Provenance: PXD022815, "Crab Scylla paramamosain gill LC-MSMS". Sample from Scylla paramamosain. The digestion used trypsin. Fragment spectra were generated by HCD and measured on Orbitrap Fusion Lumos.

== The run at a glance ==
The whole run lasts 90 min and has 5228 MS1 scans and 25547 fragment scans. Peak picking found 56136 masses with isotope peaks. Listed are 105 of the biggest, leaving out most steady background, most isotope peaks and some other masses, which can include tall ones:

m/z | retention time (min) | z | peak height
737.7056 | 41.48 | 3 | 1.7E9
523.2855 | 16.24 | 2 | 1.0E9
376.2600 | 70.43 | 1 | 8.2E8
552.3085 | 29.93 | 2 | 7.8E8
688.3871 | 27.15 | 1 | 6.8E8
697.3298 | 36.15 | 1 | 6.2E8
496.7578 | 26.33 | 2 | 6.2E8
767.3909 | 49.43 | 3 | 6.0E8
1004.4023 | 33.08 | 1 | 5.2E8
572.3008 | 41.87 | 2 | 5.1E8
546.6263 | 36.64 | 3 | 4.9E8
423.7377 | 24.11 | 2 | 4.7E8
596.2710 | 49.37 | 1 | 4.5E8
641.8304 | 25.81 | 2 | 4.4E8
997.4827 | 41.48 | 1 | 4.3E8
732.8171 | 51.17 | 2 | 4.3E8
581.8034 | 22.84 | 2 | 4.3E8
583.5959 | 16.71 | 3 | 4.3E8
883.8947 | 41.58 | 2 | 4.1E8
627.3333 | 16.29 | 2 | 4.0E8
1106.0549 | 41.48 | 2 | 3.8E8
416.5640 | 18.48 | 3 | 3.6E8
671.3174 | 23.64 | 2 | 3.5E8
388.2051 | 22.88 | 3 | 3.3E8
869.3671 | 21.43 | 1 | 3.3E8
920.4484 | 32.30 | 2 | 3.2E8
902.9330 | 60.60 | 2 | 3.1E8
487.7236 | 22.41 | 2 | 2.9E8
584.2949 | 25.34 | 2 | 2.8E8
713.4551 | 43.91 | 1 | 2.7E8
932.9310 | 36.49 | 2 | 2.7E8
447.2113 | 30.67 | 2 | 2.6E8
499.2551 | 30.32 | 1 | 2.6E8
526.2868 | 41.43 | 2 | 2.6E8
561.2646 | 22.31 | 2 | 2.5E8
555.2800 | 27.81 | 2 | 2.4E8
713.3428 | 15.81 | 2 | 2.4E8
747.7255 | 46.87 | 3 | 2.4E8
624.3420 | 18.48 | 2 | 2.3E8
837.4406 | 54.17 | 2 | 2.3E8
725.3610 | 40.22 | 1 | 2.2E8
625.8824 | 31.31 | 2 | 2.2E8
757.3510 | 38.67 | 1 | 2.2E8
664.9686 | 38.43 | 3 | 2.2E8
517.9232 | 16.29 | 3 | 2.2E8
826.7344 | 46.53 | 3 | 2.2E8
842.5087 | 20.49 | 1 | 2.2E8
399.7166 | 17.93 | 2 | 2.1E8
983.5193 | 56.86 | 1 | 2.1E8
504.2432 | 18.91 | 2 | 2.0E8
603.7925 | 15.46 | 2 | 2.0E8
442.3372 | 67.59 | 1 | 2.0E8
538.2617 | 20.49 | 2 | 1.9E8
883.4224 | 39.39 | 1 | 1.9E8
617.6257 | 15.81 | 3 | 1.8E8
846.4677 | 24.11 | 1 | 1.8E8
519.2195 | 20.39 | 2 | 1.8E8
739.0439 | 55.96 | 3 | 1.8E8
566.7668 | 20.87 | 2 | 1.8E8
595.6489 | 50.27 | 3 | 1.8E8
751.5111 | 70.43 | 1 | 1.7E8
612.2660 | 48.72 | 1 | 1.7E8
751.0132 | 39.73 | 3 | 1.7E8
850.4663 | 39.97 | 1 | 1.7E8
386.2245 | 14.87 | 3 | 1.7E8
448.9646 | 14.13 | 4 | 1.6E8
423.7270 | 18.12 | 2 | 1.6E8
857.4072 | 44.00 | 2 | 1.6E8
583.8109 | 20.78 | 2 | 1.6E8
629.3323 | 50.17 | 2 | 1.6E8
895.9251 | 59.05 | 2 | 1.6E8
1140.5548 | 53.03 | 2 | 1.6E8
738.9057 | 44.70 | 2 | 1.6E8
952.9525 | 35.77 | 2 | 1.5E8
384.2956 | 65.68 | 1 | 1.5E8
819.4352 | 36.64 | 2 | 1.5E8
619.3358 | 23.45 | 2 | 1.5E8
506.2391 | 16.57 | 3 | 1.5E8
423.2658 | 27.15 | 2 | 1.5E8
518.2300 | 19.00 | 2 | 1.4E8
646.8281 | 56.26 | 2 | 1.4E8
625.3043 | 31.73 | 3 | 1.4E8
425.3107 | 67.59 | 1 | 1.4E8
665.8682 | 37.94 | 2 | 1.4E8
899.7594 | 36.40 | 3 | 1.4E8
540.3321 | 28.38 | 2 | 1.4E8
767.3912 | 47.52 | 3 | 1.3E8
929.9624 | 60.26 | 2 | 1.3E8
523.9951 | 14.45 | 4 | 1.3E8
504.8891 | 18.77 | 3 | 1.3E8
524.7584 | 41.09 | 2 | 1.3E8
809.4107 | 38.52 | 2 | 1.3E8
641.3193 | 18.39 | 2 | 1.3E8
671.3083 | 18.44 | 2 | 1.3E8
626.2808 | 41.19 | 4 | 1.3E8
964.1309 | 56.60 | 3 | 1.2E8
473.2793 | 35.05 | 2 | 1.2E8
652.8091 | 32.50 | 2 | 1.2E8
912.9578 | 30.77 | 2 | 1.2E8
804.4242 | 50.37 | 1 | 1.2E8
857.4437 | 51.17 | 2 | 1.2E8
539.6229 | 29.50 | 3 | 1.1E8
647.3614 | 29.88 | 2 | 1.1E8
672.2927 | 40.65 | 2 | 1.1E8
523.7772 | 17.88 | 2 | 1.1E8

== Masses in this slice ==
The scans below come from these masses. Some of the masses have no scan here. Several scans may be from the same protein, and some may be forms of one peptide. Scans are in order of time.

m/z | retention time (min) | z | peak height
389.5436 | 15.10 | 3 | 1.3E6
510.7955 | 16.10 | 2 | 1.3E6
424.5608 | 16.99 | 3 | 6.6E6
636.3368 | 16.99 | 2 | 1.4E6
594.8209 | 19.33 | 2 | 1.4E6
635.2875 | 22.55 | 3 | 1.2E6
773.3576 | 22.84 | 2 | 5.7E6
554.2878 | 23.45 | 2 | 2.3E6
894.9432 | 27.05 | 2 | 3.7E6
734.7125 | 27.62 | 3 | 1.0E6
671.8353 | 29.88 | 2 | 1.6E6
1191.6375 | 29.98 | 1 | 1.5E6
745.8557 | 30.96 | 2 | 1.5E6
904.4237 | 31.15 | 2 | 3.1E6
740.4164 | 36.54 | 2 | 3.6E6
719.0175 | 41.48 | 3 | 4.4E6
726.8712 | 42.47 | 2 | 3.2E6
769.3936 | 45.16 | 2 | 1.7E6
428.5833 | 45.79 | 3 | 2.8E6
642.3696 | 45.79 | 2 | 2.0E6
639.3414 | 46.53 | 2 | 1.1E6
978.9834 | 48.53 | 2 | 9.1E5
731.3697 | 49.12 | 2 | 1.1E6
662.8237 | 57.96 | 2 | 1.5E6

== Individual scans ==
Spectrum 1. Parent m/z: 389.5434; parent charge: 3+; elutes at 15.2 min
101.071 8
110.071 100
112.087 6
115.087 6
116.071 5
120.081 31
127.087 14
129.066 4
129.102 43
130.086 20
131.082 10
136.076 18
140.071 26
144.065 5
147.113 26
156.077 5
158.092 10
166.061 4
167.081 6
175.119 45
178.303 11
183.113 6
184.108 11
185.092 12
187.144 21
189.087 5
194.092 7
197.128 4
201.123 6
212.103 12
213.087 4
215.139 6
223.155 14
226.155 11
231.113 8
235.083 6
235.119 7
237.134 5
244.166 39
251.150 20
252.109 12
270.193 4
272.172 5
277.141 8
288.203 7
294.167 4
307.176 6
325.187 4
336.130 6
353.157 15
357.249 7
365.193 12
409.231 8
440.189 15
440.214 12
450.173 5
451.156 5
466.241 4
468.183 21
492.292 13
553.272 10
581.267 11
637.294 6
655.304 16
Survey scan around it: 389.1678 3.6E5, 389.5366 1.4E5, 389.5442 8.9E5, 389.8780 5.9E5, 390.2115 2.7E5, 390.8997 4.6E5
Rank 1: QTLDTNHLPK 0.80
Source protein: Uncharacterized protein (O3P69_018791, A0AAW0SSU9), if the peptide is right
Fragment matches:
101.071 8 a1
110.071 100 imm H
112.087 6 ?
115.087 6 ?
116.071 5 ?
120.081 31 ?
127.087 14 ?
129.066 4 ?
129.102 43 y1-H2O
130.086 20 y1-NH3
131.082 10 ?
136.076 18 ?
140.071 26 ?
144.065 5 ?
147.113 26 y1
156.077 5 ?
158.092 10 ?
166.061 4 ?
167.081 6 ?
175.119 45 ?
178.303 11 ?
183.113 6 ?
184.108 11 ?
185.092 12 ?
187.144 21 ?
189.087 5 ?
194.092 7 ?
197.128 4 ?
201.123 6 ?
212.103 12 b2-H2O
213.087 4 b2-NH3
215.139 6 ?
223.155 14 ?
226.155 11 y2-H2O
231.113 8 ?
235.083 6 ?
235.119 7 ?
237.134 5 ?
244.166 39 y2
251.150 20 ?
252.109 12 ?
270.193 4 ?
272.172 5 ?
277.141 8 ?
288.203 7 ?
294.167 4 ?
307.176 6 ?
325.187 4 b3-H2O
336.130 6 ?
353.157 15 TNH internal
357.249 7 y3
365.193 12 NHL internal
409.231 8 ?
440.189 15 ?
440.214 12 b4-H2O
450.173 5 ?
451.156 5 ?
466.241 4 TNHL internal
468.183 21 DTNH internal
492.292 13 ?
553.272 10 ?
581.267 11 ?
637.294 6 ?
655.304 16 b6-H2O

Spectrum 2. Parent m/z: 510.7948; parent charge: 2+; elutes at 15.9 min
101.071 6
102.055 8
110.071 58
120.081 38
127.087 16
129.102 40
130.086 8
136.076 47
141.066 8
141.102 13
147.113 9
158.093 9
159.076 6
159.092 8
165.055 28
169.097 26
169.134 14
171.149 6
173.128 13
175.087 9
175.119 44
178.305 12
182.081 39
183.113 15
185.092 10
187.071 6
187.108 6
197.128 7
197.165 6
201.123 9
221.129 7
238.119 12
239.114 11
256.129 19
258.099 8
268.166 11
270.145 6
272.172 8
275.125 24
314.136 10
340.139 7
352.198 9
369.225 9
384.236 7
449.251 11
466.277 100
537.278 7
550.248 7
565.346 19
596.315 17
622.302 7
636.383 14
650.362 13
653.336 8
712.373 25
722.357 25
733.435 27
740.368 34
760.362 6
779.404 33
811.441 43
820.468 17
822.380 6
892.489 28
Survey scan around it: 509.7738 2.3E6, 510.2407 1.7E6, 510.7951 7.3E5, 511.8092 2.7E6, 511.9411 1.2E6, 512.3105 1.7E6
Rank 1: VTSPAVPPPR 0.99
Source protein: Uncharacterized protein (O3P69_009301, A0AAW0T9Z1)
Fragment matches:
101.071 6 ?
102.055 8 ?
110.071 58 ?
120.081 38 ?
127.087 16 ?
129.102 40 ?
130.086 8 ?
136.076 47 ?
141.066 8 ?
141.102 13 ?
147.113 9 ?
158.093 9 y1-NH3
159.076 6 ?
159.092 8 ?
165.055 28 ?
169.097 26 ?
169.134 14 ?
171.149 6 ?
173.128 13 a2
175.087 9 ?
175.119 44 y1
178.305 12 ?
182.081 39 ?
183.113 15 b2-H2O
185.092 10 ?
187.071 6 ?
187.108 6 ?
197.128 7 ?
197.165 6 ?
201.123 9 b2
221.129 7 ?
238.119 12 SPA-H2O internal
239.114 11 ?
256.129 19 SPA internal
258.099 8 ?
268.166 11 PAV internal
270.145 6 b3-H2O
272.172 8 y2
275.125 24 ?
314.136 10 ?
340.139 7 ?
352.198 9 y3-NH3
369.225 9 y3
384.236 7 ?
449.251 11 y4-NH3
466.277 100 y4
537.278 7 ?
550.248 7 ?
565.346 19 y5
596.315 17 ?
622.302 7 ?
636.383 14 y6
650.362 13 ?
653.336 8 ?
712.373 25 ?
722.357 25 ?
733.435 27 y7
740.368 34 ?
760.362 6 ?
779.404 33 ?
811.441 43 ?
820.468 17 y8
822.380 6 ?
892.489 28 ?

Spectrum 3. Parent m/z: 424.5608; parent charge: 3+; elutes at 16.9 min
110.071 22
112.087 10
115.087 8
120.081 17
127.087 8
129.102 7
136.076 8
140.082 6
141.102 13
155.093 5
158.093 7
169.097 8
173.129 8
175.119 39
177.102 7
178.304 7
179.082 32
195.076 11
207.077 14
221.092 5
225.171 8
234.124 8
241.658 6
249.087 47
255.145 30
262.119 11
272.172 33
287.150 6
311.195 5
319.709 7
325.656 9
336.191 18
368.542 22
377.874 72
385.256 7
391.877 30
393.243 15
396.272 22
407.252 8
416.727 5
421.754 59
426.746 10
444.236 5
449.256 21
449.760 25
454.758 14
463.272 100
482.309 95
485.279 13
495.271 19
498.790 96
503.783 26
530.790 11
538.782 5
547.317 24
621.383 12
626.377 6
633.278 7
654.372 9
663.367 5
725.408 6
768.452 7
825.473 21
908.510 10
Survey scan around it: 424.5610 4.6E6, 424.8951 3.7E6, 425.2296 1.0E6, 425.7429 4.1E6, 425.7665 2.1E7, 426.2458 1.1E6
Rank 1: NPAM[+15.9949]GFRPLPR 0.99
Source protein: Uncharacterized protein (O3P69_018791, A0AAW0SSU9)
Fragment matches:
110.071 22 ?
112.087 10 imm R-NH3
115.087 8 ?
120.081 17 imm F
127.087 8 ?
129.102 7 ?
136.076 8 ?
140.082 6 ?
141.102 13 ?
155.093 5 ?
158.093 7 y1-NH3
169.097 8 ?
173.129 8 ?
175.119 39 y1
177.102 7 ?
178.304 7 ?
179.082 32 ?
195.076 11 b2-NH3
207.077 14 ?
221.092 5 ?
225.171 8 ?
234.124 8 ?
241.658 6 y4^2
249.087 47 ?
255.145 30 a3
262.119 11 ?
272.172 33 y2
287.150 6 ?
311.195 5 y5-NH3^2
319.709 7 y5^2
325.656 9 ?
336.191 18 ?
368.542 22 ?
377.874 72 ?
385.256 7 y3
391.877 30 ?
393.243 15 y6^2
396.272 22 ?
407.252 8 ?
416.727 5 ?
421.754 59 y7^2
426.746 10 ?
444.236 5 ?
449.256 21 ?
449.760 25 ?
454.758 14 ?
463.272 100 y8-CH4SO^2
482.309 95 y4
485.279 13 ?
495.271 19 y8^2
498.790 96 y9-CH4SO^2
503.783 26 ?
530.790 11 y9^2
538.782 5 ?
547.317 24 ?
621.383 12 y5-NH3
626.377 6 ?
633.278 7 ?
654.372 9 ?
663.367 5 ?
725.408 6 ?
768.452 7 y6-NH3
825.473 21 y7-NH3
908.510 10 ?

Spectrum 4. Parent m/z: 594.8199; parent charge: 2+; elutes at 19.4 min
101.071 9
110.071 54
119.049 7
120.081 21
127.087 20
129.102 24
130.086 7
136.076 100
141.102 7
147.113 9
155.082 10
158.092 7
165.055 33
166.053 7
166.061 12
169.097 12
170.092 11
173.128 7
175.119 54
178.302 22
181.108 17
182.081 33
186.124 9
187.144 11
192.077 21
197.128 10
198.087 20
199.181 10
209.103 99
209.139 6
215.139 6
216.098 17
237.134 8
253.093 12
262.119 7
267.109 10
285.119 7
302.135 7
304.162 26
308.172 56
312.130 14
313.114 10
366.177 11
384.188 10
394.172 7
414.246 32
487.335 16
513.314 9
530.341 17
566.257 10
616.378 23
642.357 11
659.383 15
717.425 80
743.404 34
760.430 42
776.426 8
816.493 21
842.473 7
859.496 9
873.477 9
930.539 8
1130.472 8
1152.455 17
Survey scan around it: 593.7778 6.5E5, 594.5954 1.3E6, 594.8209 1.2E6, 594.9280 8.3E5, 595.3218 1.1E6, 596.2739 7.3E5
Rank 1: GGTNVTEALK[+43.0058]R 0.80
Source protein: Uncharacterized protein (O3P69_001180, A0AAW0UUA7), if the peptide is right
Fragment matches:
101.071 9 ?
110.071 54 ?
119.049 7 ?
120.081 21 ?
127.087 20 ?
129.102 24 ?
130.086 7 ?
136.076 100 ?
141.102 7 ?
147.113 9 ?
155.082 10 ?
158.092 7 y1-NH3
165.055 33 ?
166.053 7 ?
166.061 12 ?
169.097 12 ?
170.092 11 ?
173.128 7 ?
175.119 54 y1
178.302 22 ?
181.108 17 ?
182.081 33 ?
186.124 9 ?
187.144 11 ?
192.077 21 ?
197.128 10 ?
198.087 20 b3-H2O
199.181 10 ?
209.103 99 ?
209.139 6 ?
215.139 6 ?
216.098 17 b3
237.134 8 ?
253.093 12 ?
262.119 7 ?
267.109 10 ?
285.119 7 ?
302.135 7 TEA internal
304.162 26 ?
308.172 56 ?
312.130 14 b4-H2O
313.114 10 b4-NH3
366.177 11 ?
384.188 10 ?
394.172 7 ?
414.246 32 ?
487.335 16 ?
513.314 9 y4-NH3
530.341 17 y4
566.257 10 ?
616.378 23 ?
642.357 11 y5-NH3
659.383 15 y5
717.425 80 ?
743.404 34 y6-NH3
760.430 42 y6
776.426 8 ?
816.493 21 ?
842.473 7 y7-NH3
859.496 9 y7
873.477 9 ?
930.539 8 ?
1130.472 8 ?
1152.455 17 ?

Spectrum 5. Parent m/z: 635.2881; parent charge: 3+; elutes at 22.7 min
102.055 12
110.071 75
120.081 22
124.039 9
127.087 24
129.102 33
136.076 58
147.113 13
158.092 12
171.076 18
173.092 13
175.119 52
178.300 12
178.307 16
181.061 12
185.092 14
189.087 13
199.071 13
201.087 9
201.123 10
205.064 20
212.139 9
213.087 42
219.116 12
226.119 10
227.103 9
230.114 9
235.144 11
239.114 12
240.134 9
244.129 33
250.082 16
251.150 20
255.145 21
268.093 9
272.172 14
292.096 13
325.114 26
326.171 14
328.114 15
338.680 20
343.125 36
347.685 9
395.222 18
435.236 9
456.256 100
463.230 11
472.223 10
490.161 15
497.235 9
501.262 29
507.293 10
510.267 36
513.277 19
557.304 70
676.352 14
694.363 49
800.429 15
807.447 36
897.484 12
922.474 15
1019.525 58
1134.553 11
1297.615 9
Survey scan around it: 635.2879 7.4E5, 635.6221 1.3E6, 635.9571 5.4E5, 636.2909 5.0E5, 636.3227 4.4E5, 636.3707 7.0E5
Rank 1: ESSGM[+15.9949]VYDPDLHTPSPR 0.99
Source protein: LEM domain-containing protein (O3P69_002520, A0AAW0UM31)
Fragment matches:
102.055 12 a1
110.071 75 imm H
120.081 22 ?
124.039 9 ?
127.087 24 ?
129.102 33 ?
136.076 58 imm Y
147.113 13 ?
158.092 12 y1-NH3
171.076 18 ?
173.092 13 ?
175.119 52 y1
178.300 12 ?
178.307 16 ?
181.061 12 ?
185.092 14 PS internal
189.087 13 a2
199.071 13 b2-H2O
201.087 9 ?
201.123 10 ?
205.064 20 GM[+15.9949] internal
212.139 9 ?
213.087 42 DP internal
219.116 12 ?
226.119 10 ?
227.103 9 ?
230.114 9 ?
235.144 11 ?
239.114 12 HT internal
240.134 9 ?
244.129 33 ?
250.082 16 ?
251.150 20 LH internal
255.145 21 y2-NH3
268.093 9 ?
272.172 14 y2
292.096 13 SGM[+15.9949] internal
325.114 26 ?
326.171 14 PDL internal
328.114 15 DPD internal
338.680 20 y6-H2O^2
343.125 36 b4-H2O
347.685 9 y6^2
395.222 18 y7-H2O^2
435.236 9 ?
456.256 100 y4
463.230 11 PDLH internal
472.223 10 ?
490.161 15 b5-H2O
497.235 9 ?
501.262 29 y9-H2O^2
507.293 10 ?
510.267 36 y9^2
513.277 19 ?
557.304 70 y5
676.352 14 y6-H2O
694.363 49 y6
800.429 15 ?
807.447 36 y7
897.484 12 ?
922.474 15 y8
1019.525 58 y9
1134.553 11 y10
1297.615 9 y11

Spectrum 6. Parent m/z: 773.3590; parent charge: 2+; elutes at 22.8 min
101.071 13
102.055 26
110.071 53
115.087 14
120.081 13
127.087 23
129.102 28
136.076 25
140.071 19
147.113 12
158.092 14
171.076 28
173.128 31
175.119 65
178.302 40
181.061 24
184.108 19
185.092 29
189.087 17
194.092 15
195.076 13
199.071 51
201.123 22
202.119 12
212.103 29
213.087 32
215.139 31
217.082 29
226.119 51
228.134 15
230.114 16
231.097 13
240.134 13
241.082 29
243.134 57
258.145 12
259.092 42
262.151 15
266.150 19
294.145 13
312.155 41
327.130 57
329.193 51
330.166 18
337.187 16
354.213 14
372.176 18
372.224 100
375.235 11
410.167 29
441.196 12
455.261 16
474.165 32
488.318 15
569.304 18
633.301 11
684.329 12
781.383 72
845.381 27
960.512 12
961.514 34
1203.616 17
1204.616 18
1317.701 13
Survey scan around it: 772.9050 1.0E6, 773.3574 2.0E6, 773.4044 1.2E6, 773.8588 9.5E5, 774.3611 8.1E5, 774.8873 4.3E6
Rank 1: ESLEELPDNM[+15.9949]PQK 0.99
Source protein: Uncharacterized protein (O3P69_018791, A0AAW0SSU9)
Fragment matches:
101.071 13 imm Q
102.055 26 a1
110.071 53 ?
115.087 14 ?
120.081 13 ?
127.087 23 ?
129.102 28 y1-H2O
136.076 25 ?
140.071 19 ?
147.113 12 y1
158.092 14 ?
171.076 28 ?
173.128 31 ?
175.119 65 ?
178.302 40 ?
181.061 24 ?
184.108 19 ?
185.092 29 ?
189.087 17 a2
194.092 15 ?
195.076 13 ?
199.071 51 b2-H2O
201.123 22 ?
202.119 12 ?
212.103 29 ?
213.087 32 ?
215.139 31 ?
217.082 29 b2
226.119 51 ?
228.134 15 ?
230.114 16 ?
231.097 13 ?
240.134 13 ?
241.082 29 ?
243.134 57 ?
258.145 12 y2-NH3
259.092 42 ?
262.151 15 ?
266.150 19 ?
294.145 13 ?
312.155 41 b3-H2O
327.130 57 PDN internal
329.193 51 ?
330.166 18 b3
337.187 16 ?
354.213 14 y3-H2O
372.176 18 LEE internal
372.224 100 y3
375.235 11 ?
410.167 29 ?
441.196 12 b4-H2O
455.261 16 y4-CH4SO
474.165 32 PDNM[+15.9949] internal
488.318 15 ?
569.304 18 y5-CH4SO
633.301 11 y5
684.329 12 y6-CH4SO
781.383 72 y7-CH4SO
845.381 27 y7
960.512 12 ?
961.514 34 ?
1203.616 17 ?
1204.616 18 ?
1317.701 13 ?

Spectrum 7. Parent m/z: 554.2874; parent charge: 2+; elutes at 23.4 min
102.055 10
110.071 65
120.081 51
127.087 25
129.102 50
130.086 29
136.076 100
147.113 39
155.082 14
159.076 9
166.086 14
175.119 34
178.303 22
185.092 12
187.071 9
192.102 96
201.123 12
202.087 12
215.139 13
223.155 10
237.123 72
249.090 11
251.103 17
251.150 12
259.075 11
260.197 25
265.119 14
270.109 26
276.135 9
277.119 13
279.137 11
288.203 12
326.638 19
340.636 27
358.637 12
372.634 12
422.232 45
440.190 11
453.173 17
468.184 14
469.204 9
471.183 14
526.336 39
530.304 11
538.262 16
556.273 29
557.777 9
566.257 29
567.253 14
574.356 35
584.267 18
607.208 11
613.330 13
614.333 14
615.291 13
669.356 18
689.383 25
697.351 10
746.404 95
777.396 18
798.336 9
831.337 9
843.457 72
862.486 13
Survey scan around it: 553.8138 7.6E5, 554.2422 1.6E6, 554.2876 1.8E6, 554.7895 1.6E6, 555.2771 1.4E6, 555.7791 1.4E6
Rank 1: YTPGDGGSLLK 0.99
Source protein: Uncharacterized protein (O3P69_018791, A0AAW0SSU9)
Fragment matches:
102.055 10 ?
110.071 65 ?
120.081 51 ?
127.087 25 ?
129.102 50 y1-H2O
130.086 29 y1-NH3
136.076 100 imm Y
147.113 39 y1
155.082 14 ?
159.076 9 ?
166.086 14 ?
175.119 34 ?
178.303 22 ?
185.092 12 ?
187.071 9 ?
192.102 96 ?
201.123 12 ?
202.087 12 ?
215.139 13 ?
223.155 10 ?
237.123 72 a2
249.090 11 ?
251.103 17 ?
251.150 12 ?
259.075 11 ?
260.197 25 y2
265.119 14 b2
270.109 26 PGD internal
276.135 9 ?
277.119 13 ?
279.137 11 ?
288.203 12 ?
326.638 19 ?
340.636 27 ?
358.637 12 ?
372.634 12 ?
422.232 45 y9^2
440.190 11 ?
453.173 17 ?
468.184 14 ?
469.204 9 ?
471.183 14 PGDGGS internal
526.336 39 ?
530.304 11 ?
538.262 16 ?
556.273 29 ?
557.777 9 ?
566.257 29 ?
567.253 14 ?
574.356 35 y6
584.267 18 ?
607.208 11 ?
613.330 13 ?
614.333 14 ?
615.291 13 ?
669.356 18 ?
689.383 25 y7
697.351 10 ?
746.404 95 y8
777.396 18 ?
798.336 9 ?
831.337 9 ?
843.457 72 y9
862.486 13 ?

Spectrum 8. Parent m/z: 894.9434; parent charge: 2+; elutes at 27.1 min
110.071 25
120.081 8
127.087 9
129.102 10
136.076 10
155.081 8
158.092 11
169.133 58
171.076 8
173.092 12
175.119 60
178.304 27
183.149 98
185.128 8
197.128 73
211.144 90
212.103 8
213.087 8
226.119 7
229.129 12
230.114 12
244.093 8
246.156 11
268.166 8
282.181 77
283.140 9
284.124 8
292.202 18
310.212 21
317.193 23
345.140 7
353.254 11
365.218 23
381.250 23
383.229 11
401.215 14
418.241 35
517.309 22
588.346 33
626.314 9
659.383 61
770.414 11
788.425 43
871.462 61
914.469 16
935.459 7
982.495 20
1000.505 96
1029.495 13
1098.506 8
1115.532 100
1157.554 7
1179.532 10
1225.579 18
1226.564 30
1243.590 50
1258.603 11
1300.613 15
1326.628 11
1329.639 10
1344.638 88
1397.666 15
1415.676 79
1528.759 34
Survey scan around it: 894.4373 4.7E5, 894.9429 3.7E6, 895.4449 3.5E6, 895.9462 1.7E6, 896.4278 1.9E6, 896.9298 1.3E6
Rank 1: VPLATQDEM[+15.9949]EAAVTAAR 0.99
Source protein: Probable methylmalonate-semialdehyde/malonate-semialdehyde dehydrogenase [acylating], mitochondrial (O3P69_011646, A0AAW0T7E9)
Fragment matches:
110.071 25 ?
120.081 8 ?
127.087 9 ?
129.102 10 ?
136.076 10 ?
155.081 8 ?
158.092 11 y1-NH3
169.133 58 a2
171.076 8 ?
173.092 12 ?
175.119 60 y1
178.304 27 ?
183.149 98 ?
185.128 8 ?
197.128 73 b2
211.144 90 ?
212.103 8 ?
213.087 8 ?
226.119 7 ?
229.129 12 y2-NH3
230.114 12 ?
244.093 8 ?
246.156 11 y2
268.166 8 ?
282.181 77 PLA internal
283.140 9 ?
284.124 8 ?
292.202 18 b3-H2O
310.212 21 b3
317.193 23 y3
345.140 7 TQD internal
353.254 11 a4
365.218 23 ?
381.250 23 b4
383.229 11 PLAT internal
401.215 14 y4-NH3
418.241 35 y4
517.309 22 y5
588.346 33 y6
626.314 9 PLATQD internal
659.383 61 y7
770.414 11 y8-H2O
788.425 43 y8
871.462 61 y9-CH4SO
914.469 16 ?
935.459 7 y9
982.495 20 ?
1000.505 96 y10-CH4SO
1029.495 13 ?
1098.506 8 ?
1115.532 100 y11-CH4SO
1157.554 7 ?
1179.532 10 y11
1225.579 18 ?
1226.564 30 ?
1243.590 50 y12-CH4SO
1258.603 11 ?
1300.613 15 ?
1326.628 11 ?
1329.639 10 ?
1344.638 88 y13-CH4SO
1397.666 15 ?
1415.676 79 y14-CH4SO
1528.759 34 y15-CH4SO

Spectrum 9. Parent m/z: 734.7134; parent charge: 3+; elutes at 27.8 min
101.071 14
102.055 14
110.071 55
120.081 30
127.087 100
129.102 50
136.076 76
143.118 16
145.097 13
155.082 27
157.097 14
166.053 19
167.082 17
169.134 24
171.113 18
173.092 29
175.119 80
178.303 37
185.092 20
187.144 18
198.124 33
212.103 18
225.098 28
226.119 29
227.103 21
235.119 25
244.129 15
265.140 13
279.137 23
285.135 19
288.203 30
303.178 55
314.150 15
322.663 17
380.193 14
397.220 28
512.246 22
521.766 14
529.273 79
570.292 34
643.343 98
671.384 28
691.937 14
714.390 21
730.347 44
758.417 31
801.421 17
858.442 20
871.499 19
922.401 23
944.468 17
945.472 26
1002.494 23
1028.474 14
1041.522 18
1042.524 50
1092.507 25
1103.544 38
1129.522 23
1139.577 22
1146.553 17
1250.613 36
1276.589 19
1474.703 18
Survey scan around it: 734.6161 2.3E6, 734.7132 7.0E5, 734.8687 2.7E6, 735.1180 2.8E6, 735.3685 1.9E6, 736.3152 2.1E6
Rank 1: unidentified

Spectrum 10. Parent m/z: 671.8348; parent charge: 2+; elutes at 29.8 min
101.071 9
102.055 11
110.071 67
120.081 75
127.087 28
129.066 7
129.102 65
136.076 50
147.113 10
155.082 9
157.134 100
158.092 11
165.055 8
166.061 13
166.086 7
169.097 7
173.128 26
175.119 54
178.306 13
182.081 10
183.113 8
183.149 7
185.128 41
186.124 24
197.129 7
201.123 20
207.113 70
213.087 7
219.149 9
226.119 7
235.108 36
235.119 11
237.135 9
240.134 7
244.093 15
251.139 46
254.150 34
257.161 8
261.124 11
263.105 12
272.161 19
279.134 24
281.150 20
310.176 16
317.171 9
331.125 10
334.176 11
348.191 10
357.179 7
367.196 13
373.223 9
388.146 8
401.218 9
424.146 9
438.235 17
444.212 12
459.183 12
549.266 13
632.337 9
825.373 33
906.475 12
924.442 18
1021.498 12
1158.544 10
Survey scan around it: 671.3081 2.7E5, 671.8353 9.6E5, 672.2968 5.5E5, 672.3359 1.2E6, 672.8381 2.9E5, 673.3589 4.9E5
Rank 1: AISFVGSDQAGKY 0.99
Source protein: Probable methylmalonate-semialdehyde/malonate-semialdehyde dehydrogenase [acylating], mitochondrial (O3P69_011646, A0AAW0T7E9)
Fragment matches:
101.071 9 imm Q
102.055 11 ?
110.071 67 ?
120.081 75 imm F
127.087 28 ?
129.066 7 ?
129.102 65 ?
136.076 50 imm Y
147.113 10 ?
155.082 9 ?
157.134 100 a2
158.092 11 ?
165.055 8 ?
166.061 13 ?
166.086 7 ?
169.097 7 ?
173.128 26 ?
175.119 54 ?
178.306 13 ?
182.081 10 y1
183.113 8 ?
183.149 7 ?
185.128 41 b2
186.124 24 ?
197.129 7 ?
201.123 20 ?
207.113 70 ?
213.087 7 ?
219.149 9 ?
226.119 7 ?
235.108 36 ?
235.119 11 ?
237.135 9 ?
240.134 7 ?
244.093 15 ?
251.139 46 ?
254.150 34 b3-H2O
257.161 8 AGK internal
261.124 11 ?
263.105 12 ?
272.161 19 b3
279.134 24 ?
281.150 20 ?
310.176 16 y2
317.171 9 ?
331.125 10 SDQ internal
334.176 11 SFV internal
348.191 10 ISF internal
357.179 7 ?
367.196 13 y3
373.223 9 ?
388.146 8 GSDQ internal
401.218 9 b4-H2O
424.146 9 ?
438.235 17 y4
444.212 12 ?
459.183 12 ?
549.266 13 y5-NH3
632.337 9 ?
825.373 33 y8
906.475 12 ?
924.442 18 y9
1021.498 12 ?
1158.544 10 y11

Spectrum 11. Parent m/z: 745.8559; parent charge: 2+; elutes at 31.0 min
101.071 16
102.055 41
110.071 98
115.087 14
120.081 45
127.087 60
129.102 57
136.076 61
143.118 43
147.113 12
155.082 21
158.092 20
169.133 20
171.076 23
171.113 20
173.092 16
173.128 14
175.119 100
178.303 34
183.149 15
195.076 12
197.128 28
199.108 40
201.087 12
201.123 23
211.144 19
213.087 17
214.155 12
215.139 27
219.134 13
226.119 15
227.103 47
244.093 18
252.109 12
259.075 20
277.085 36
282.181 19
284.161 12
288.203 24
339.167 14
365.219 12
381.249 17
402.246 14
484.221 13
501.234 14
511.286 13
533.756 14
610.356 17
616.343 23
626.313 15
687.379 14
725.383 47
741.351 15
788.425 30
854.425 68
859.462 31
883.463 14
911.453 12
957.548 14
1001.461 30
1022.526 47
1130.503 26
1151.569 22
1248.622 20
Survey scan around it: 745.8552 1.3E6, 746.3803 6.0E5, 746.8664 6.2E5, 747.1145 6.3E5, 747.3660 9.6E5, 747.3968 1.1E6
Relative to scan 8, the neutral mass is about 298.17 Da lighter. The peaks in common include that scan's b2 and b4. Moved by the same mass: scan 8's y5 to 219.134 (y2 here).
Rank 1: VPLATQDEM[+15.9949]EAAVT 0.99
Source protein: Probable methylmalonate-semialdehyde/malonate-semialdehyde dehydrogenase [acylating], mitochondrial (O3P69_011646, A0AAW0T7E9)
Fragment matches:
101.071 16 imm Q
102.055 41 y1-H2O
110.071 98 ?
115.087 14 ?
120.081 45 ?
127.087 60 ?
129.102 57 ?
136.076 61 ?
143.118 43 ?
147.113 12 ?
155.082 21 ?
158.092 20 ?
169.133 20 a2
171.076 23 ?
171.113 20 ?
173.092 16 ?
173.128 14 ?
175.119 100 ?
178.303 34 ?
183.149 15 ?
195.076 12 ?
197.128 28 b2
199.108 40 ?
201.087 12 ?
201.123 23 y2-H2O
211.144 19 ?
213.087 17 ?
214.155 12 ?
215.139 27 ?
219.134 13 y2
226.119 15 ?
227.103 47 ?
244.093 18 ?
252.109 12 ?
259.075 20 ?
277.085 36 ?
282.181 19 ?
284.161 12 ?
288.203 24 ?
339.167 14 ?
365.219 12 ?
381.249 17 b4
402.246 14 ?
484.221 13 ?
501.234 14 ?
511.286 13 ?
533.756 14 ?
610.356 17 b6
616.343 23 ?
626.313 15 ?
687.379 14 ?
725.383 47 b7
741.351 15 ?
788.425 30 ?
854.425 68 b8
859.462 31 ?
883.463 14 ?
911.453 12 ?
957.548 14 ?
1001.461 30 b9
1022.526 47 ?
1130.503 26 b10
1151.569 22 ?
1248.622 20 ?

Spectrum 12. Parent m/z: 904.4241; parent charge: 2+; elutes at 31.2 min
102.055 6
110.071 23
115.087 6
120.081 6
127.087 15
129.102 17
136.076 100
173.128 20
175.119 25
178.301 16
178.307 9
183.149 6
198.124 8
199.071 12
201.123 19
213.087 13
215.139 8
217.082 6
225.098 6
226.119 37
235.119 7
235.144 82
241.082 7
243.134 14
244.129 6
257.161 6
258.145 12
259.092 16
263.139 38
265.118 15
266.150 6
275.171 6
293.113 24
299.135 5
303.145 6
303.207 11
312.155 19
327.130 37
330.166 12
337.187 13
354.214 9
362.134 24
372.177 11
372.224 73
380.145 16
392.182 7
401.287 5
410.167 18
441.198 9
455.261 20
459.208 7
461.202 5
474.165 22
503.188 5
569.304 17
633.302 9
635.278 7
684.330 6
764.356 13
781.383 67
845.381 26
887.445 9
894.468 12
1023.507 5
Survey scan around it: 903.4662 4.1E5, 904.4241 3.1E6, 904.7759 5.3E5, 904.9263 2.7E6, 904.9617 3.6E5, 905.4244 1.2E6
Relative to scan 6, this peptide measures about 262.13 Da heavier. Recurring here: that scan's y3, y5 and y7.
Rank 1: VYESLEELPDNM[+15.9949]PQK 0.90
Source protein: Uncharacterized protein (O3P69_018791, A0AAW0SSU9)
Fragment matches:
102.055 6 imm E
110.071 23 ?
115.087 6 ?
120.081 6 ?
127.087 15 ?
129.102 17 y1-H2O
136.076 100 imm Y
173.128 20 ?
175.119 25 ?
178.301 16 ?
178.307 9 ?
183.149 6 ?
198.124 8 ?
199.071 12 ?
201.123 19 ?
213.087 13 ?
215.139 8 ?
217.082 6 ?
225.098 6 ?
226.119 37 ?
235.119 7 ?
235.144 82 a2
241.082 7 ?
243.134 14 ?
244.129 6 ?
257.161 6 y2-H2O
258.145 12 y2-NH3
259.092 16 ?
263.139 38 b2
265.118 15 ?
266.150 6 ?
275.171 6 y2
293.113 24 ?
299.135 5 ?
303.145 6 ?
303.207 11 ?
312.155 19 ESL-H2O internal
327.130 37 PDN internal
330.166 12 ESL internal
337.187 13 ?
354.214 9 y3-H2O
362.134 24 YES-H2O internal
372.177 11 LEE internal
372.224 73 y3
380.145 16 YES internal
392.182 7 b3
401.287 5 ?
410.167 18 ?
441.198 9 ?
455.261 20 y4-CH4SO
459.208 7 ESLE internal
461.202 5 b4-H2O
474.165 22 PDNM[+15.9949] internal
503.188 5 ?
569.304 17 y5-CH4SO
633.302 9 y5
635.278 7 ?
684.330 6 y6-CH4SO
764.356 13 y13-H2O^2
781.383 67 y7-CH4SO
845.381 26 y7
887.445 9 ?
894.468 12 y8-CH4SO
1023.507 5 y9-CH4SO

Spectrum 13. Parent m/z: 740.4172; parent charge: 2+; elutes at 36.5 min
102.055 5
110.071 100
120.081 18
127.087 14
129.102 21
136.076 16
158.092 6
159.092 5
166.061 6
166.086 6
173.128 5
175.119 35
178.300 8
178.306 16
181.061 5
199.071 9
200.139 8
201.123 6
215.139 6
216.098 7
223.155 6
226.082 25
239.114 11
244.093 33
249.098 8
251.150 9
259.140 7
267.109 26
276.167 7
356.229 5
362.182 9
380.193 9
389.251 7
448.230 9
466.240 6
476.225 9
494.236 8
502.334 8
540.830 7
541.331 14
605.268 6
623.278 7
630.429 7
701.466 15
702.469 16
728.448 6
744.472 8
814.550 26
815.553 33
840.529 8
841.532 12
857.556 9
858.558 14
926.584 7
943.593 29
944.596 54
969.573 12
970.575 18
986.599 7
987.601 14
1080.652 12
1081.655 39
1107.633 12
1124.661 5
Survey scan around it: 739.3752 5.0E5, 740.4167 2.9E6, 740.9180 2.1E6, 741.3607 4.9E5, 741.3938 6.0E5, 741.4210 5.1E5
Rank 1: ENIHELAK[+43.0058]IITR 0.50
Source protein: Probable methylmalonate-semialdehyde/malonate-semialdehyde dehydrogenase [acylating], mitochondrial (O3P69_011646, A0AAW0T7E9), if the peptide is right
Fragment matches:
102.055 5 a1
110.071 100 imm H
120.081 18 ?
127.087 14 ?
129.102 21 ?
136.076 16 ?
158.092 6 y1-NH3
159.092 5 ?
166.061 6 ?
166.086 6 ?
173.128 5 ?
175.119 35 y1
178.300 8 ?
178.306 16 ?
181.061 5 ?
199.071 9 ?
200.139 8 ?
201.123 6 ?
215.139 6 ?
216.098 7 a2
223.155 6 ?
226.082 25 b2-H2O
239.114 11 ?
244.093 33 b2
249.098 8 ?
251.150 9 ?
259.140 7 y2-NH3
267.109 26 ?
276.167 7 y2
356.229 5 LAK[+43.0058] internal
362.182 9 IHE-H2O internal
380.193 9 IHE internal
389.251 7 y3
448.230 9 ?
466.240 6 a4
476.225 9 b4-H2O
494.236 8 b4
502.334 8 y4
540.830 7 ?
541.331 14 ?
605.268 6 b5-H2O
623.278 7 b5
630.429 7 ?
701.466 15 ?
702.469 16 ?
728.448 6 ?
744.472 8 y6
814.550 26 ?
815.553 33 ?
840.529 8 y7-NH3
841.532 12 ?
857.556 9 y7
858.558 14 ?
926.584 7 ?
943.593 29 ?
944.596 54 ?
969.573 12 y8-NH3
970.575 18 ?
986.599 7 y8
987.601 14 ?
1080.652 12 ?
1081.655 39 ?
1107.633 12 ?
1124.661 5 ?

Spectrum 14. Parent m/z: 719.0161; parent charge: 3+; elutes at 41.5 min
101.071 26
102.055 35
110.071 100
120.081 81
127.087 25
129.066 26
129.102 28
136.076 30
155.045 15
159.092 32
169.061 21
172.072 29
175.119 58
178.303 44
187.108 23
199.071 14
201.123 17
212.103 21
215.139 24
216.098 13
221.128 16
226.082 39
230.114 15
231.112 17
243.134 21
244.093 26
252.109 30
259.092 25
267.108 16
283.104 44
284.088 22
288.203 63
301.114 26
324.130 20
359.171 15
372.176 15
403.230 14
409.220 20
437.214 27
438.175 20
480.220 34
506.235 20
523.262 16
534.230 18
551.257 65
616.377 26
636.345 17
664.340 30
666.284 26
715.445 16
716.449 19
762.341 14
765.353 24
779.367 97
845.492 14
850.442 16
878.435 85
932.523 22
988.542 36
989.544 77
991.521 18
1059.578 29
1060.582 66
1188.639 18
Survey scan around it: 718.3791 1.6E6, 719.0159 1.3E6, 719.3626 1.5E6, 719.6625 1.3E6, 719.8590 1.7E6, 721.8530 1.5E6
Rank 1: unknown

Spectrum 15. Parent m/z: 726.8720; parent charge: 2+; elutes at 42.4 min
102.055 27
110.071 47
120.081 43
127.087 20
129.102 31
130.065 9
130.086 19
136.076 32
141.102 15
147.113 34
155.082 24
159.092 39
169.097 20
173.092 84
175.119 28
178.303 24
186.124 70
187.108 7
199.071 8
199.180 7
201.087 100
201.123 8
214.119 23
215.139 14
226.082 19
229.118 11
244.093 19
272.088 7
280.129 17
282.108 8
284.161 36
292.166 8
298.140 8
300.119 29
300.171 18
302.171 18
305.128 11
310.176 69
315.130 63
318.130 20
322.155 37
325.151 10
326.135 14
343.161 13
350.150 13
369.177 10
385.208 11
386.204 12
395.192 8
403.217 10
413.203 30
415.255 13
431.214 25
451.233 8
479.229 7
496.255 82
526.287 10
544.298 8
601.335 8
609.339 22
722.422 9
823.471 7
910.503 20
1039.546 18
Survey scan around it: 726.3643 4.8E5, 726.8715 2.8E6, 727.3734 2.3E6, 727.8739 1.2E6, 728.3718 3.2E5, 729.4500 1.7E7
Rank 1: AENVESTLIWYK 0.99
Source protein: Uncharacterized protein (O3P69_018791, A0AAW0SSU9)
Fragment matches:
102.055 27 imm E
110.071 47 ?
120.081 43 ?
127.087 20 ?
129.102 31 y1-H2O
130.065 9 ?
130.086 19 y1-NH3
136.076 32 imm Y
141.102 15 ?
147.113 34 y1
155.082 24 ?
159.092 39 imm W
169.097 20 ?
173.092 84 a2
175.119 28 ?
178.303 24 ?
186.124 70 NV-CO internal
187.108 7 ?
199.071 8 ?
199.180 7 ?
201.087 100 b2
201.123 8 VE-CO internal
214.119 23 NV internal
215.139 14 TL internal
226.082 19 EN-H2O internal
229.118 11 VE internal
244.093 19 EN internal
272.088 7 ?
280.129 17 ?
282.108 8 ?
284.161 36 STL-H2O internal
292.166 8 y2-H2O
298.140 8 ?
300.119 29 EST-H2O internal
300.171 18 IW internal
302.171 18 STL internal
305.128 11 ?
310.176 69 y2
315.130 63 b3
318.130 20 EST internal
322.155 37 WY-CO internal
325.151 10 ENV-H2O internal
326.135 14 ?
343.161 13 ENV internal
350.150 13 WY internal
369.177 10 ?
385.208 11 ?
386.204 12 ?
395.192 8 ?
403.217 10 ?
413.203 30 ?
415.255 13 STLI internal
431.214 25 ESTL internal
451.233 8 ?
479.229 7 y3-NH3
496.255 82 y3
526.287 10 ?
544.298 8 ?
601.335 8 ?
609.339 22 y4
722.422 9 y5
823.471 7 y6
910.503 20 y7
1039.546 18 y8

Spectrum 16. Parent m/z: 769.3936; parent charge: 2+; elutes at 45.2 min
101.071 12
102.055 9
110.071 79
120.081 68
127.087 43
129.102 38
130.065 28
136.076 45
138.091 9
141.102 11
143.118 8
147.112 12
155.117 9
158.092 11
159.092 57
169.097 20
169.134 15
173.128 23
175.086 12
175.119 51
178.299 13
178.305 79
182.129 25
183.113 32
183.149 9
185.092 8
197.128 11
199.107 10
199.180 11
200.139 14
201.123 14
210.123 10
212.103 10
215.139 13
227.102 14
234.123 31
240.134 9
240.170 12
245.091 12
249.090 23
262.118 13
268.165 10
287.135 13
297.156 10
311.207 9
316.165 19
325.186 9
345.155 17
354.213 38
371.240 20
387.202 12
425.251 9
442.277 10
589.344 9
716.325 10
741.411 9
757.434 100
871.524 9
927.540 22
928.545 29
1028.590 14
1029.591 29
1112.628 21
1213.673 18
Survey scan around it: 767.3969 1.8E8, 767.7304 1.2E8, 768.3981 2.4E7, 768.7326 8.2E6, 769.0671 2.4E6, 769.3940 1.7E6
Rank 1: NFTM[+15.9949]TGIPAFAPVR 0.99
Source protein: Uncharacterized protein (O3P69_001180, A0AAW0UUA7)
Fragment matches:
101.071 12 ?
102.055 9 ?
110.071 79 ?
120.081 68 imm F
127.087 43 ?
129.102 38 ?
130.065 28 ?
136.076 45 ?
138.091 9 ?
141.102 11 ?
143.118 8 ?
147.112 12 ?
155.117 9 ?
158.092 11 y1-NH3
159.092 57 ?
169.097 20 ?
169.134 15 ?
173.128 23 ?
175.086 12 ?
175.119 51 y1
178.299 13 ?
178.305 79 ?
182.129 25 ?
183.113 32 ?
183.149 9 ?
185.092 8 ?
197.128 11 ?
199.107 10 ?
199.180 11 ?
200.139 14 ?
201.123 14 ?
210.123 10 ?
212.103 10 ?
215.139 13 ?
227.102 14 ?
234.123 31 a2
240.134 9 ?
240.170 12 ?
245.091 12 b2-NH3
249.090 23 ?
262.118 13 b2
268.165 10 GIP internal
287.135 13 ?
297.156 10 ?
311.207 9 ?
316.165 19 PAF internal
325.186 9 ?
345.155 17 b3-H2O
354.213 38 y3-NH3
371.240 20 y3
387.202 12 PAFA internal
425.251 9 y4-NH3
442.277 10 y4
589.344 9 y5
716.325 10 ?
741.411 9 ?
757.434 100 y7
871.524 9 ?
927.540 22 y9
928.545 29 ?
1028.590 14 y10
1029.591 29 ?
1112.628 21 ?
1213.673 18 ?

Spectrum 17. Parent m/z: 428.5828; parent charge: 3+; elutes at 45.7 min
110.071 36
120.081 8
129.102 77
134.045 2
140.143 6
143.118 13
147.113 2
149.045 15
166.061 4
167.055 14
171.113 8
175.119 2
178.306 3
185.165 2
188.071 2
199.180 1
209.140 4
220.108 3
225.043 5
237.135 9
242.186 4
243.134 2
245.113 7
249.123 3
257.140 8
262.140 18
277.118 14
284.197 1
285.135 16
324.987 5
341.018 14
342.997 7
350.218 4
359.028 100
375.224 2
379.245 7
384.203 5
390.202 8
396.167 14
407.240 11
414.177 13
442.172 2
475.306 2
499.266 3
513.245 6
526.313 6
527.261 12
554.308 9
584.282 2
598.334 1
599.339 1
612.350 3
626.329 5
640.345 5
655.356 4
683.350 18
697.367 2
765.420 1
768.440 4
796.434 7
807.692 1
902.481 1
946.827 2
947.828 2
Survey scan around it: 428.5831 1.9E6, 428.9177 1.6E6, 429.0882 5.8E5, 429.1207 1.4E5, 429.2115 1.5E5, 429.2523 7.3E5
Rank 1: LGLVHFELLKD 0.99
Source protein: Uncharacterized protein (O3P69_018791, A0AAW0SSU9)
Fragment matches:
110.071 36 imm H
120.081 8 imm F
129.102 77 ?
134.045 2 y1
140.143 6 ?
143.118 13 a2
147.113 2 ?
149.045 15 ?
166.061 4 ?
167.055 14 ?
171.113 8 b2
175.119 2 ?
178.306 3 ?
185.165 2 ?
188.071 2 ?
199.180 1 ?
209.140 4 ?
220.108 3 ?
225.043 5 ?
237.135 9 ?
242.186 4 ?
243.134 2 ?
245.113 7 y2-NH3
249.123 3 ?
257.140 8 ?
262.140 18 y2
277.118 14 ?
284.197 1 b3
285.135 16 ?
324.987 5 ?
341.018 14 ?
342.997 7 ?
350.218 4 ?
359.028 100 ?
375.224 2 y3
379.245 7 ?
384.203 5 ?
390.202 8 ?
396.167 14 ?
407.240 11 ?
414.177 13 ?
442.172 2 ?
475.306 2 ?
499.266 3 ?
513.245 6 ?
526.313 6 ?
527.261 12 ?
554.308 9 ?
584.282 2 ?
598.334 1 ?
599.339 1 y5-H2O
612.350 3 ?
626.329 5 ?
640.345 5 ?
655.356 4 ?
683.350 18 ?
697.367 2 ?
765.420 1 ?
768.440 4 a7
796.434 7 b7
807.692 1 ?
902.481 1 ?
946.827 2 ?
947.828 2 ?

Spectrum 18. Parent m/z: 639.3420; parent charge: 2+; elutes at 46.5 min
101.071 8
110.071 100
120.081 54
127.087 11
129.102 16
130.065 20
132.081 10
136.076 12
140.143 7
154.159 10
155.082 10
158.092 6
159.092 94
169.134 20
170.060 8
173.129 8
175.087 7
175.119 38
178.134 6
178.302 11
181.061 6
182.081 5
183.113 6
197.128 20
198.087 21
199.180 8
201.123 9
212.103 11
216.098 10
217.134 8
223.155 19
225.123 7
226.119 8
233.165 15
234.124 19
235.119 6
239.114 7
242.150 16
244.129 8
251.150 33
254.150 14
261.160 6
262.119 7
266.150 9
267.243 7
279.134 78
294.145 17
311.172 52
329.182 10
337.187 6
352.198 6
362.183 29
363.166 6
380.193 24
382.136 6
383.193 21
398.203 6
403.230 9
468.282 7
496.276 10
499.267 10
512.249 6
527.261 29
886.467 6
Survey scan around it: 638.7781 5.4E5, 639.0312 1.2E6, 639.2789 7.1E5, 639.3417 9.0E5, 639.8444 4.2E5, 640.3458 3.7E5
Rank 1: not identified

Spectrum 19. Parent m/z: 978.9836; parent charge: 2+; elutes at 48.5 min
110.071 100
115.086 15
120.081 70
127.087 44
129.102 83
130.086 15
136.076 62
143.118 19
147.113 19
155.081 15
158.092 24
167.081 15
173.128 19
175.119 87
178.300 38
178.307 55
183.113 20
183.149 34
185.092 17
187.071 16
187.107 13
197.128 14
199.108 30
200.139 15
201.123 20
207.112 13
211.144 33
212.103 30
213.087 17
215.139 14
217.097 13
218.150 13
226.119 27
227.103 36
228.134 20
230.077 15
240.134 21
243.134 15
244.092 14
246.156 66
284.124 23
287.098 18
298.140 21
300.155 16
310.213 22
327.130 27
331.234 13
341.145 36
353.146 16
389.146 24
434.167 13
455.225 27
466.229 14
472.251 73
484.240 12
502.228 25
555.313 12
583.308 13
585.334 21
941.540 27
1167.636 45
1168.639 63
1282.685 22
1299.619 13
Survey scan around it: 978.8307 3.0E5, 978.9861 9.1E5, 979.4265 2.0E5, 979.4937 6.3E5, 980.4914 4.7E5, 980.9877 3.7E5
Rank 1: FGDNLENPEGSLVIPEAR 0.90
Source protein: Ig-like domain-containing protein (O3P69_010457, A0AAW0TVR7)
Fragment matches:
110.071 100 ?
115.086 15 ?
120.081 70 imm F
127.087 44 ?
129.102 83 ?
130.086 15 ?
136.076 62 ?
143.118 19 ?
147.113 19 ?
155.081 15 ?
158.092 24 y1-NH3
167.081 15 ?
173.128 19 ?
175.119 87 y1
178.300 38 ?
178.307 55 ?
183.113 20 ?
183.149 34 ?
185.092 17 ?
187.071 16 ?
187.107 13 ?
197.128 14 ?
199.108 30 ?
200.139 15 ?
201.123 20 ?
207.112 13 ?
211.144 33 ?
212.103 30 ?
213.087 17 ?
215.139 14 ?
217.097 13 ?
218.150 13 ?
226.119 27 ?
227.103 36 ?
228.134 20 ?
230.077 15 ?
240.134 21 ?
243.134 15 ?
244.092 14 ?
246.156 66 y2
284.124 23 PEG internal
287.098 18 GDN internal
298.140 21 PEA internal
300.155 16 ?
310.213 22 VIP internal
327.130 27 ?
331.234 13 ?
341.145 36 ENP internal
353.146 16 ?
389.146 24 ?
434.167 13 b4
455.225 27 y4-NH3
466.229 14 ?
472.251 73 y4
484.240 12 PEGSL internal
502.228 25 ?
555.313 12 ?
583.308 13 PEGSLV internal
585.334 21 y5
941.540 27 y9
1167.636 45 y11
1168.639 63 y11 iso1
1282.685 22 ?
1299.619 13 ?

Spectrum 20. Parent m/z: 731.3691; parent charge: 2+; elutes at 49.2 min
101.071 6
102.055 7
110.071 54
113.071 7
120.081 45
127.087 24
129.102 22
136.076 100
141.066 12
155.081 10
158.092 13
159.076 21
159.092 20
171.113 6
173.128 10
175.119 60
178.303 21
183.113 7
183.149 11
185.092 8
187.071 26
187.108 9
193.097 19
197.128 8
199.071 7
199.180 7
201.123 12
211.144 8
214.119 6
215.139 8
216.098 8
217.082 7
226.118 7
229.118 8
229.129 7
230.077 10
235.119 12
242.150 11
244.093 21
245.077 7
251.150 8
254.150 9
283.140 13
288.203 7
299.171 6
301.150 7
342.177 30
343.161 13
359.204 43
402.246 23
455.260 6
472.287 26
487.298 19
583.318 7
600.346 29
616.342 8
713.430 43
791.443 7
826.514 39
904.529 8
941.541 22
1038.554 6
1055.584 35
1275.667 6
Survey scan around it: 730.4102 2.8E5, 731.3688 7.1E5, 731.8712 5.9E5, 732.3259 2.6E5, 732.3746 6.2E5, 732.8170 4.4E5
Rank 1: DAGYNDLLQLPSR 0.99
Source protein: Insulin-degrading enzyme (O3P69_009437, A0AAW0SVH9)
Fragment matches:
101.071 6 imm Q
102.055 7 ?
110.071 54 ?
113.071 7 ?
120.081 45 ?
127.087 24 ?
129.102 22 ?
136.076 100 imm Y
141.066 12 ?
155.081 10 ?
158.092 13 y1-NH3
159.076 21 a2
159.092 20 ?
171.113 6 ?
173.128 10 ?
175.119 60 y1
178.303 21 ?
183.113 7 ?
183.149 11 LP-CO internal
185.092 8 PS internal
187.071 26 b2
187.108 9 ?
193.097 19 ?
197.128 8 ?
199.071 7 ?
199.180 7 ?
201.123 12 DL-CO internal
211.144 8 LP internal
214.119 6 ?
215.139 8 ?
216.098 8 a3
217.082 7 ?
226.118 7 ?
229.118 8 DL internal
229.129 7 ?
230.077 10 ND internal
235.119 12 ?
242.150 11 LQ internal
244.093 21 b3
245.077 7 ?
251.150 8 ?
254.150 9 ?
283.140 13 ?
288.203 7 ?
299.171 6 ?
301.150 7 ?
342.177 30 y3-NH3
343.161 13 NDL internal
359.204 43 y3
402.246 23 ?
455.260 6 y4-NH3
472.287 26 y4
487.298 19 ?
583.318 7 y5-NH3
600.346 29 y5
616.342 8 ?
713.430 43 y6
791.443 7 ?
826.514 39 y7
904.529 8 ?
941.541 22 y8
1038.554 6 y9-NH3
1055.584 35 y9
1275.667 6 y11

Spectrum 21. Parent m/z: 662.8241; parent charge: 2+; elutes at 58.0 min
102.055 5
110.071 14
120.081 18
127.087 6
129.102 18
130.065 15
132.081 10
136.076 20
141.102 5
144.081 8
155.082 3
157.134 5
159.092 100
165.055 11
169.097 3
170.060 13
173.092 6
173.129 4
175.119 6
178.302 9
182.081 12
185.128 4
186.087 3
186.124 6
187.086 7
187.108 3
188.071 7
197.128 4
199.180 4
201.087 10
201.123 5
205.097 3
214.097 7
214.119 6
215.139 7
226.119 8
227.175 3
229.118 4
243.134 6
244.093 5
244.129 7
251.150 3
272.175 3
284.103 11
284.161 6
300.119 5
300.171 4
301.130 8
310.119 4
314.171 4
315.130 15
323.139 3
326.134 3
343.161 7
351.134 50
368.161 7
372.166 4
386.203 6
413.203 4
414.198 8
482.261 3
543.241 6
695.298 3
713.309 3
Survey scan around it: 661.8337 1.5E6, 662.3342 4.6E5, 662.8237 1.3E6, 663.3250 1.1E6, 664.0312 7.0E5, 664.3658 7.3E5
Compared with scan 15, this peptide measures about 128.10 Da lighter. Recurring here: scan 15's b2 and b3. Shifted by that mass: that scan's y2 to 182.081 (y1 here), y3 to 368.161 (y2 here).
Rank 1: AENVESTLIWY 0.85
Source protein: Uncharacterized protein (O3P69_018791, A0AAW0SSU9)
Fragment matches:
102.055 5 imm E
110.071 14 ?
120.081 18 ?
127.087 6 ?
129.102 18 ?
130.065 15 ?
132.081 10 ?
136.076 20 imm Y
141.102 5 ?
144.081 8 ?
155.082 3 ?
157.134 5 ?
159.092 100 imm W
165.055 11 ?
169.097 3 ?
170.060 13 ?
173.092 6 a2
173.129 4 ?
175.119 6 ?
178.302 9 ?
182.081 12 y1
185.128 4 ?
186.087 3 ?
186.124 6 ?
187.086 7 ?
187.108 3 ?
188.071 7 ?
197.128 4 ?
199.180 4 ?
201.087 10 b2
201.123 5 ?
205.097 3 ?
214.097 7 ?
214.119 6 ?
215.139 7 ?
226.119 8 ?
227.175 3 ?
229.118 4 ?
243.134 6 ?
244.093 5 ?
244.129 7 ?
251.150 3 ?
272.175 3 ?
284.103 11 ?
284.161 6 ?
300.119 5 ?
300.171 4 ?
301.130 8 ?
310.119 4 ?
314.171 4 ?
315.130 15 b3
323.139 3 ?
326.134 3 ?
343.161 7 ENV internal
351.134 50 ?
368.161 7 y2
372.166 4 ?
386.203 6 a4
413.203 4 ?
414.198 8 b4
482.261 3 ?
543.241 6 b5
695.298 3 ?
713.309 3 b7-H2O

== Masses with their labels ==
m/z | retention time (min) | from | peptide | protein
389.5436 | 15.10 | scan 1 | QTLDTNHLPK (uncertain) | Uncharacterized protein (A0AAW0SSU9), if the peptide is right
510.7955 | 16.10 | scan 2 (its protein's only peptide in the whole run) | VTSPAVPPPR | Uncharacterized protein (A0AAW0T9Z1) (rests on one peptide)
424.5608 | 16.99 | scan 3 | NPAM[+15.9949]GFRPLPR | Uncharacterized protein (A0AAW0SSU9)
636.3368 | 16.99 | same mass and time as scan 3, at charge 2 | NPAM[+15.9949]GFRPLPR | Uncharacterized protein (A0AAW0SSU9)
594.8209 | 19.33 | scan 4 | GGTNVTEALK[+43.0058]R (uncertain) | Uncharacterized protein (A0AAW0UUA7), if the peptide is right
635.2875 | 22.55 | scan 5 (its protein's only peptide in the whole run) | ESSGM[+15.9949]VYDPDLHTPSPR | LEM domain-containing protein (A0AAW0UM31) (rests on one peptide)
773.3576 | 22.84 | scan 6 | ESLEELPDNM[+15.9949]PQK | Uncharacterized protein (A0AAW0SSU9)
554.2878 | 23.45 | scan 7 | YTPGDGGSLLK | Uncharacterized protein (A0AAW0SSU9)
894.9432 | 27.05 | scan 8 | VPLATQDEM[+15.9949]EAAVTAAR | Probable methylmalonate-semialdehyde/malonate-semialdehyde dehydrogenase [acylating], mitochondrial (A0AAW0T7E9)
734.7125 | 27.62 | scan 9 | unlabelled | -
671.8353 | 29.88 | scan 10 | AISFVGSDQAGKY | Probable methylmalonate-semialdehyde/malonate-semialdehyde dehydrogenase [acylating], mitochondrial (A0AAW0T7E9)
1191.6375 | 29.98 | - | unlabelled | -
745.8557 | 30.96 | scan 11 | VPLATQDEM[+15.9949]EAAVT | Probable methylmalonate-semialdehyde/malonate-semialdehyde dehydrogenase [acylating], mitochondrial (A0AAW0T7E9)
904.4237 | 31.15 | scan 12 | VYESLEELPDNM[+15.9949]PQK | Uncharacterized protein (A0AAW0SSU9)
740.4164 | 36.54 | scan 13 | ENIHELAK[+43.0058]IITR (only a guess) | Probable methylmalonate-semialdehyde/malonate-semialdehyde dehydrogenase [acylating], mitochondrial (A0AAW0T7E9), if the peptide is right
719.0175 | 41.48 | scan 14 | unlabelled | -
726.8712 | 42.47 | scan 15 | AENVESTLIWYK | Uncharacterized protein (A0AAW0SSU9)
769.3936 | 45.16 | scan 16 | NFTM[+15.9949]TGIPAFAPVR | Uncharacterized protein (A0AAW0UUA7)
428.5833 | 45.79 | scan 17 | LGLVHFELLKD | Uncharacterized protein (A0AAW0SSU9)
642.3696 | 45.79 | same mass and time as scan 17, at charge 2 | LGLVHFELLKD | Uncharacterized protein (A0AAW0SSU9)
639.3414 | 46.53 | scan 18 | unlabelled | -
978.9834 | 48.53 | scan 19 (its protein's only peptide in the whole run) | FGDNLENPEGSLVIPEAR | Ig-like domain-containing protein (A0AAW0TVR7) (rests on one peptide)
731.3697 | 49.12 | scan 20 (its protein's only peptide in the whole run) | DAGYNDLLQLPSR | Insulin-degrading enzyme (A0AAW0SVH9) (rests on one peptide)
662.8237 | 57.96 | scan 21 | AENVESTLIWY | Uncharacterized protein (A0AAW0SSU9)

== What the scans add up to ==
- Scans 3, 6, 7, 12, 15, 17 and 21: 7 peptides of Uncharacterized protein (O3P69_018791, A0AAW0SSU9). These scans cover residues 74-107, 195-209 and 305-315 of its 315 residues. Scan 1 may belong here too.
- Scans 8, 10 and 11: 3 peptides of Probable methylmalonate-semialdehyde/malonate-semialdehyde dehydrogenase [acylating], mitochondrial (O3P69_011646, A0AAW0T7E9). These scans cover residues 106-122 and 291-303 of its 569 residues. Scan 13 may belong here too.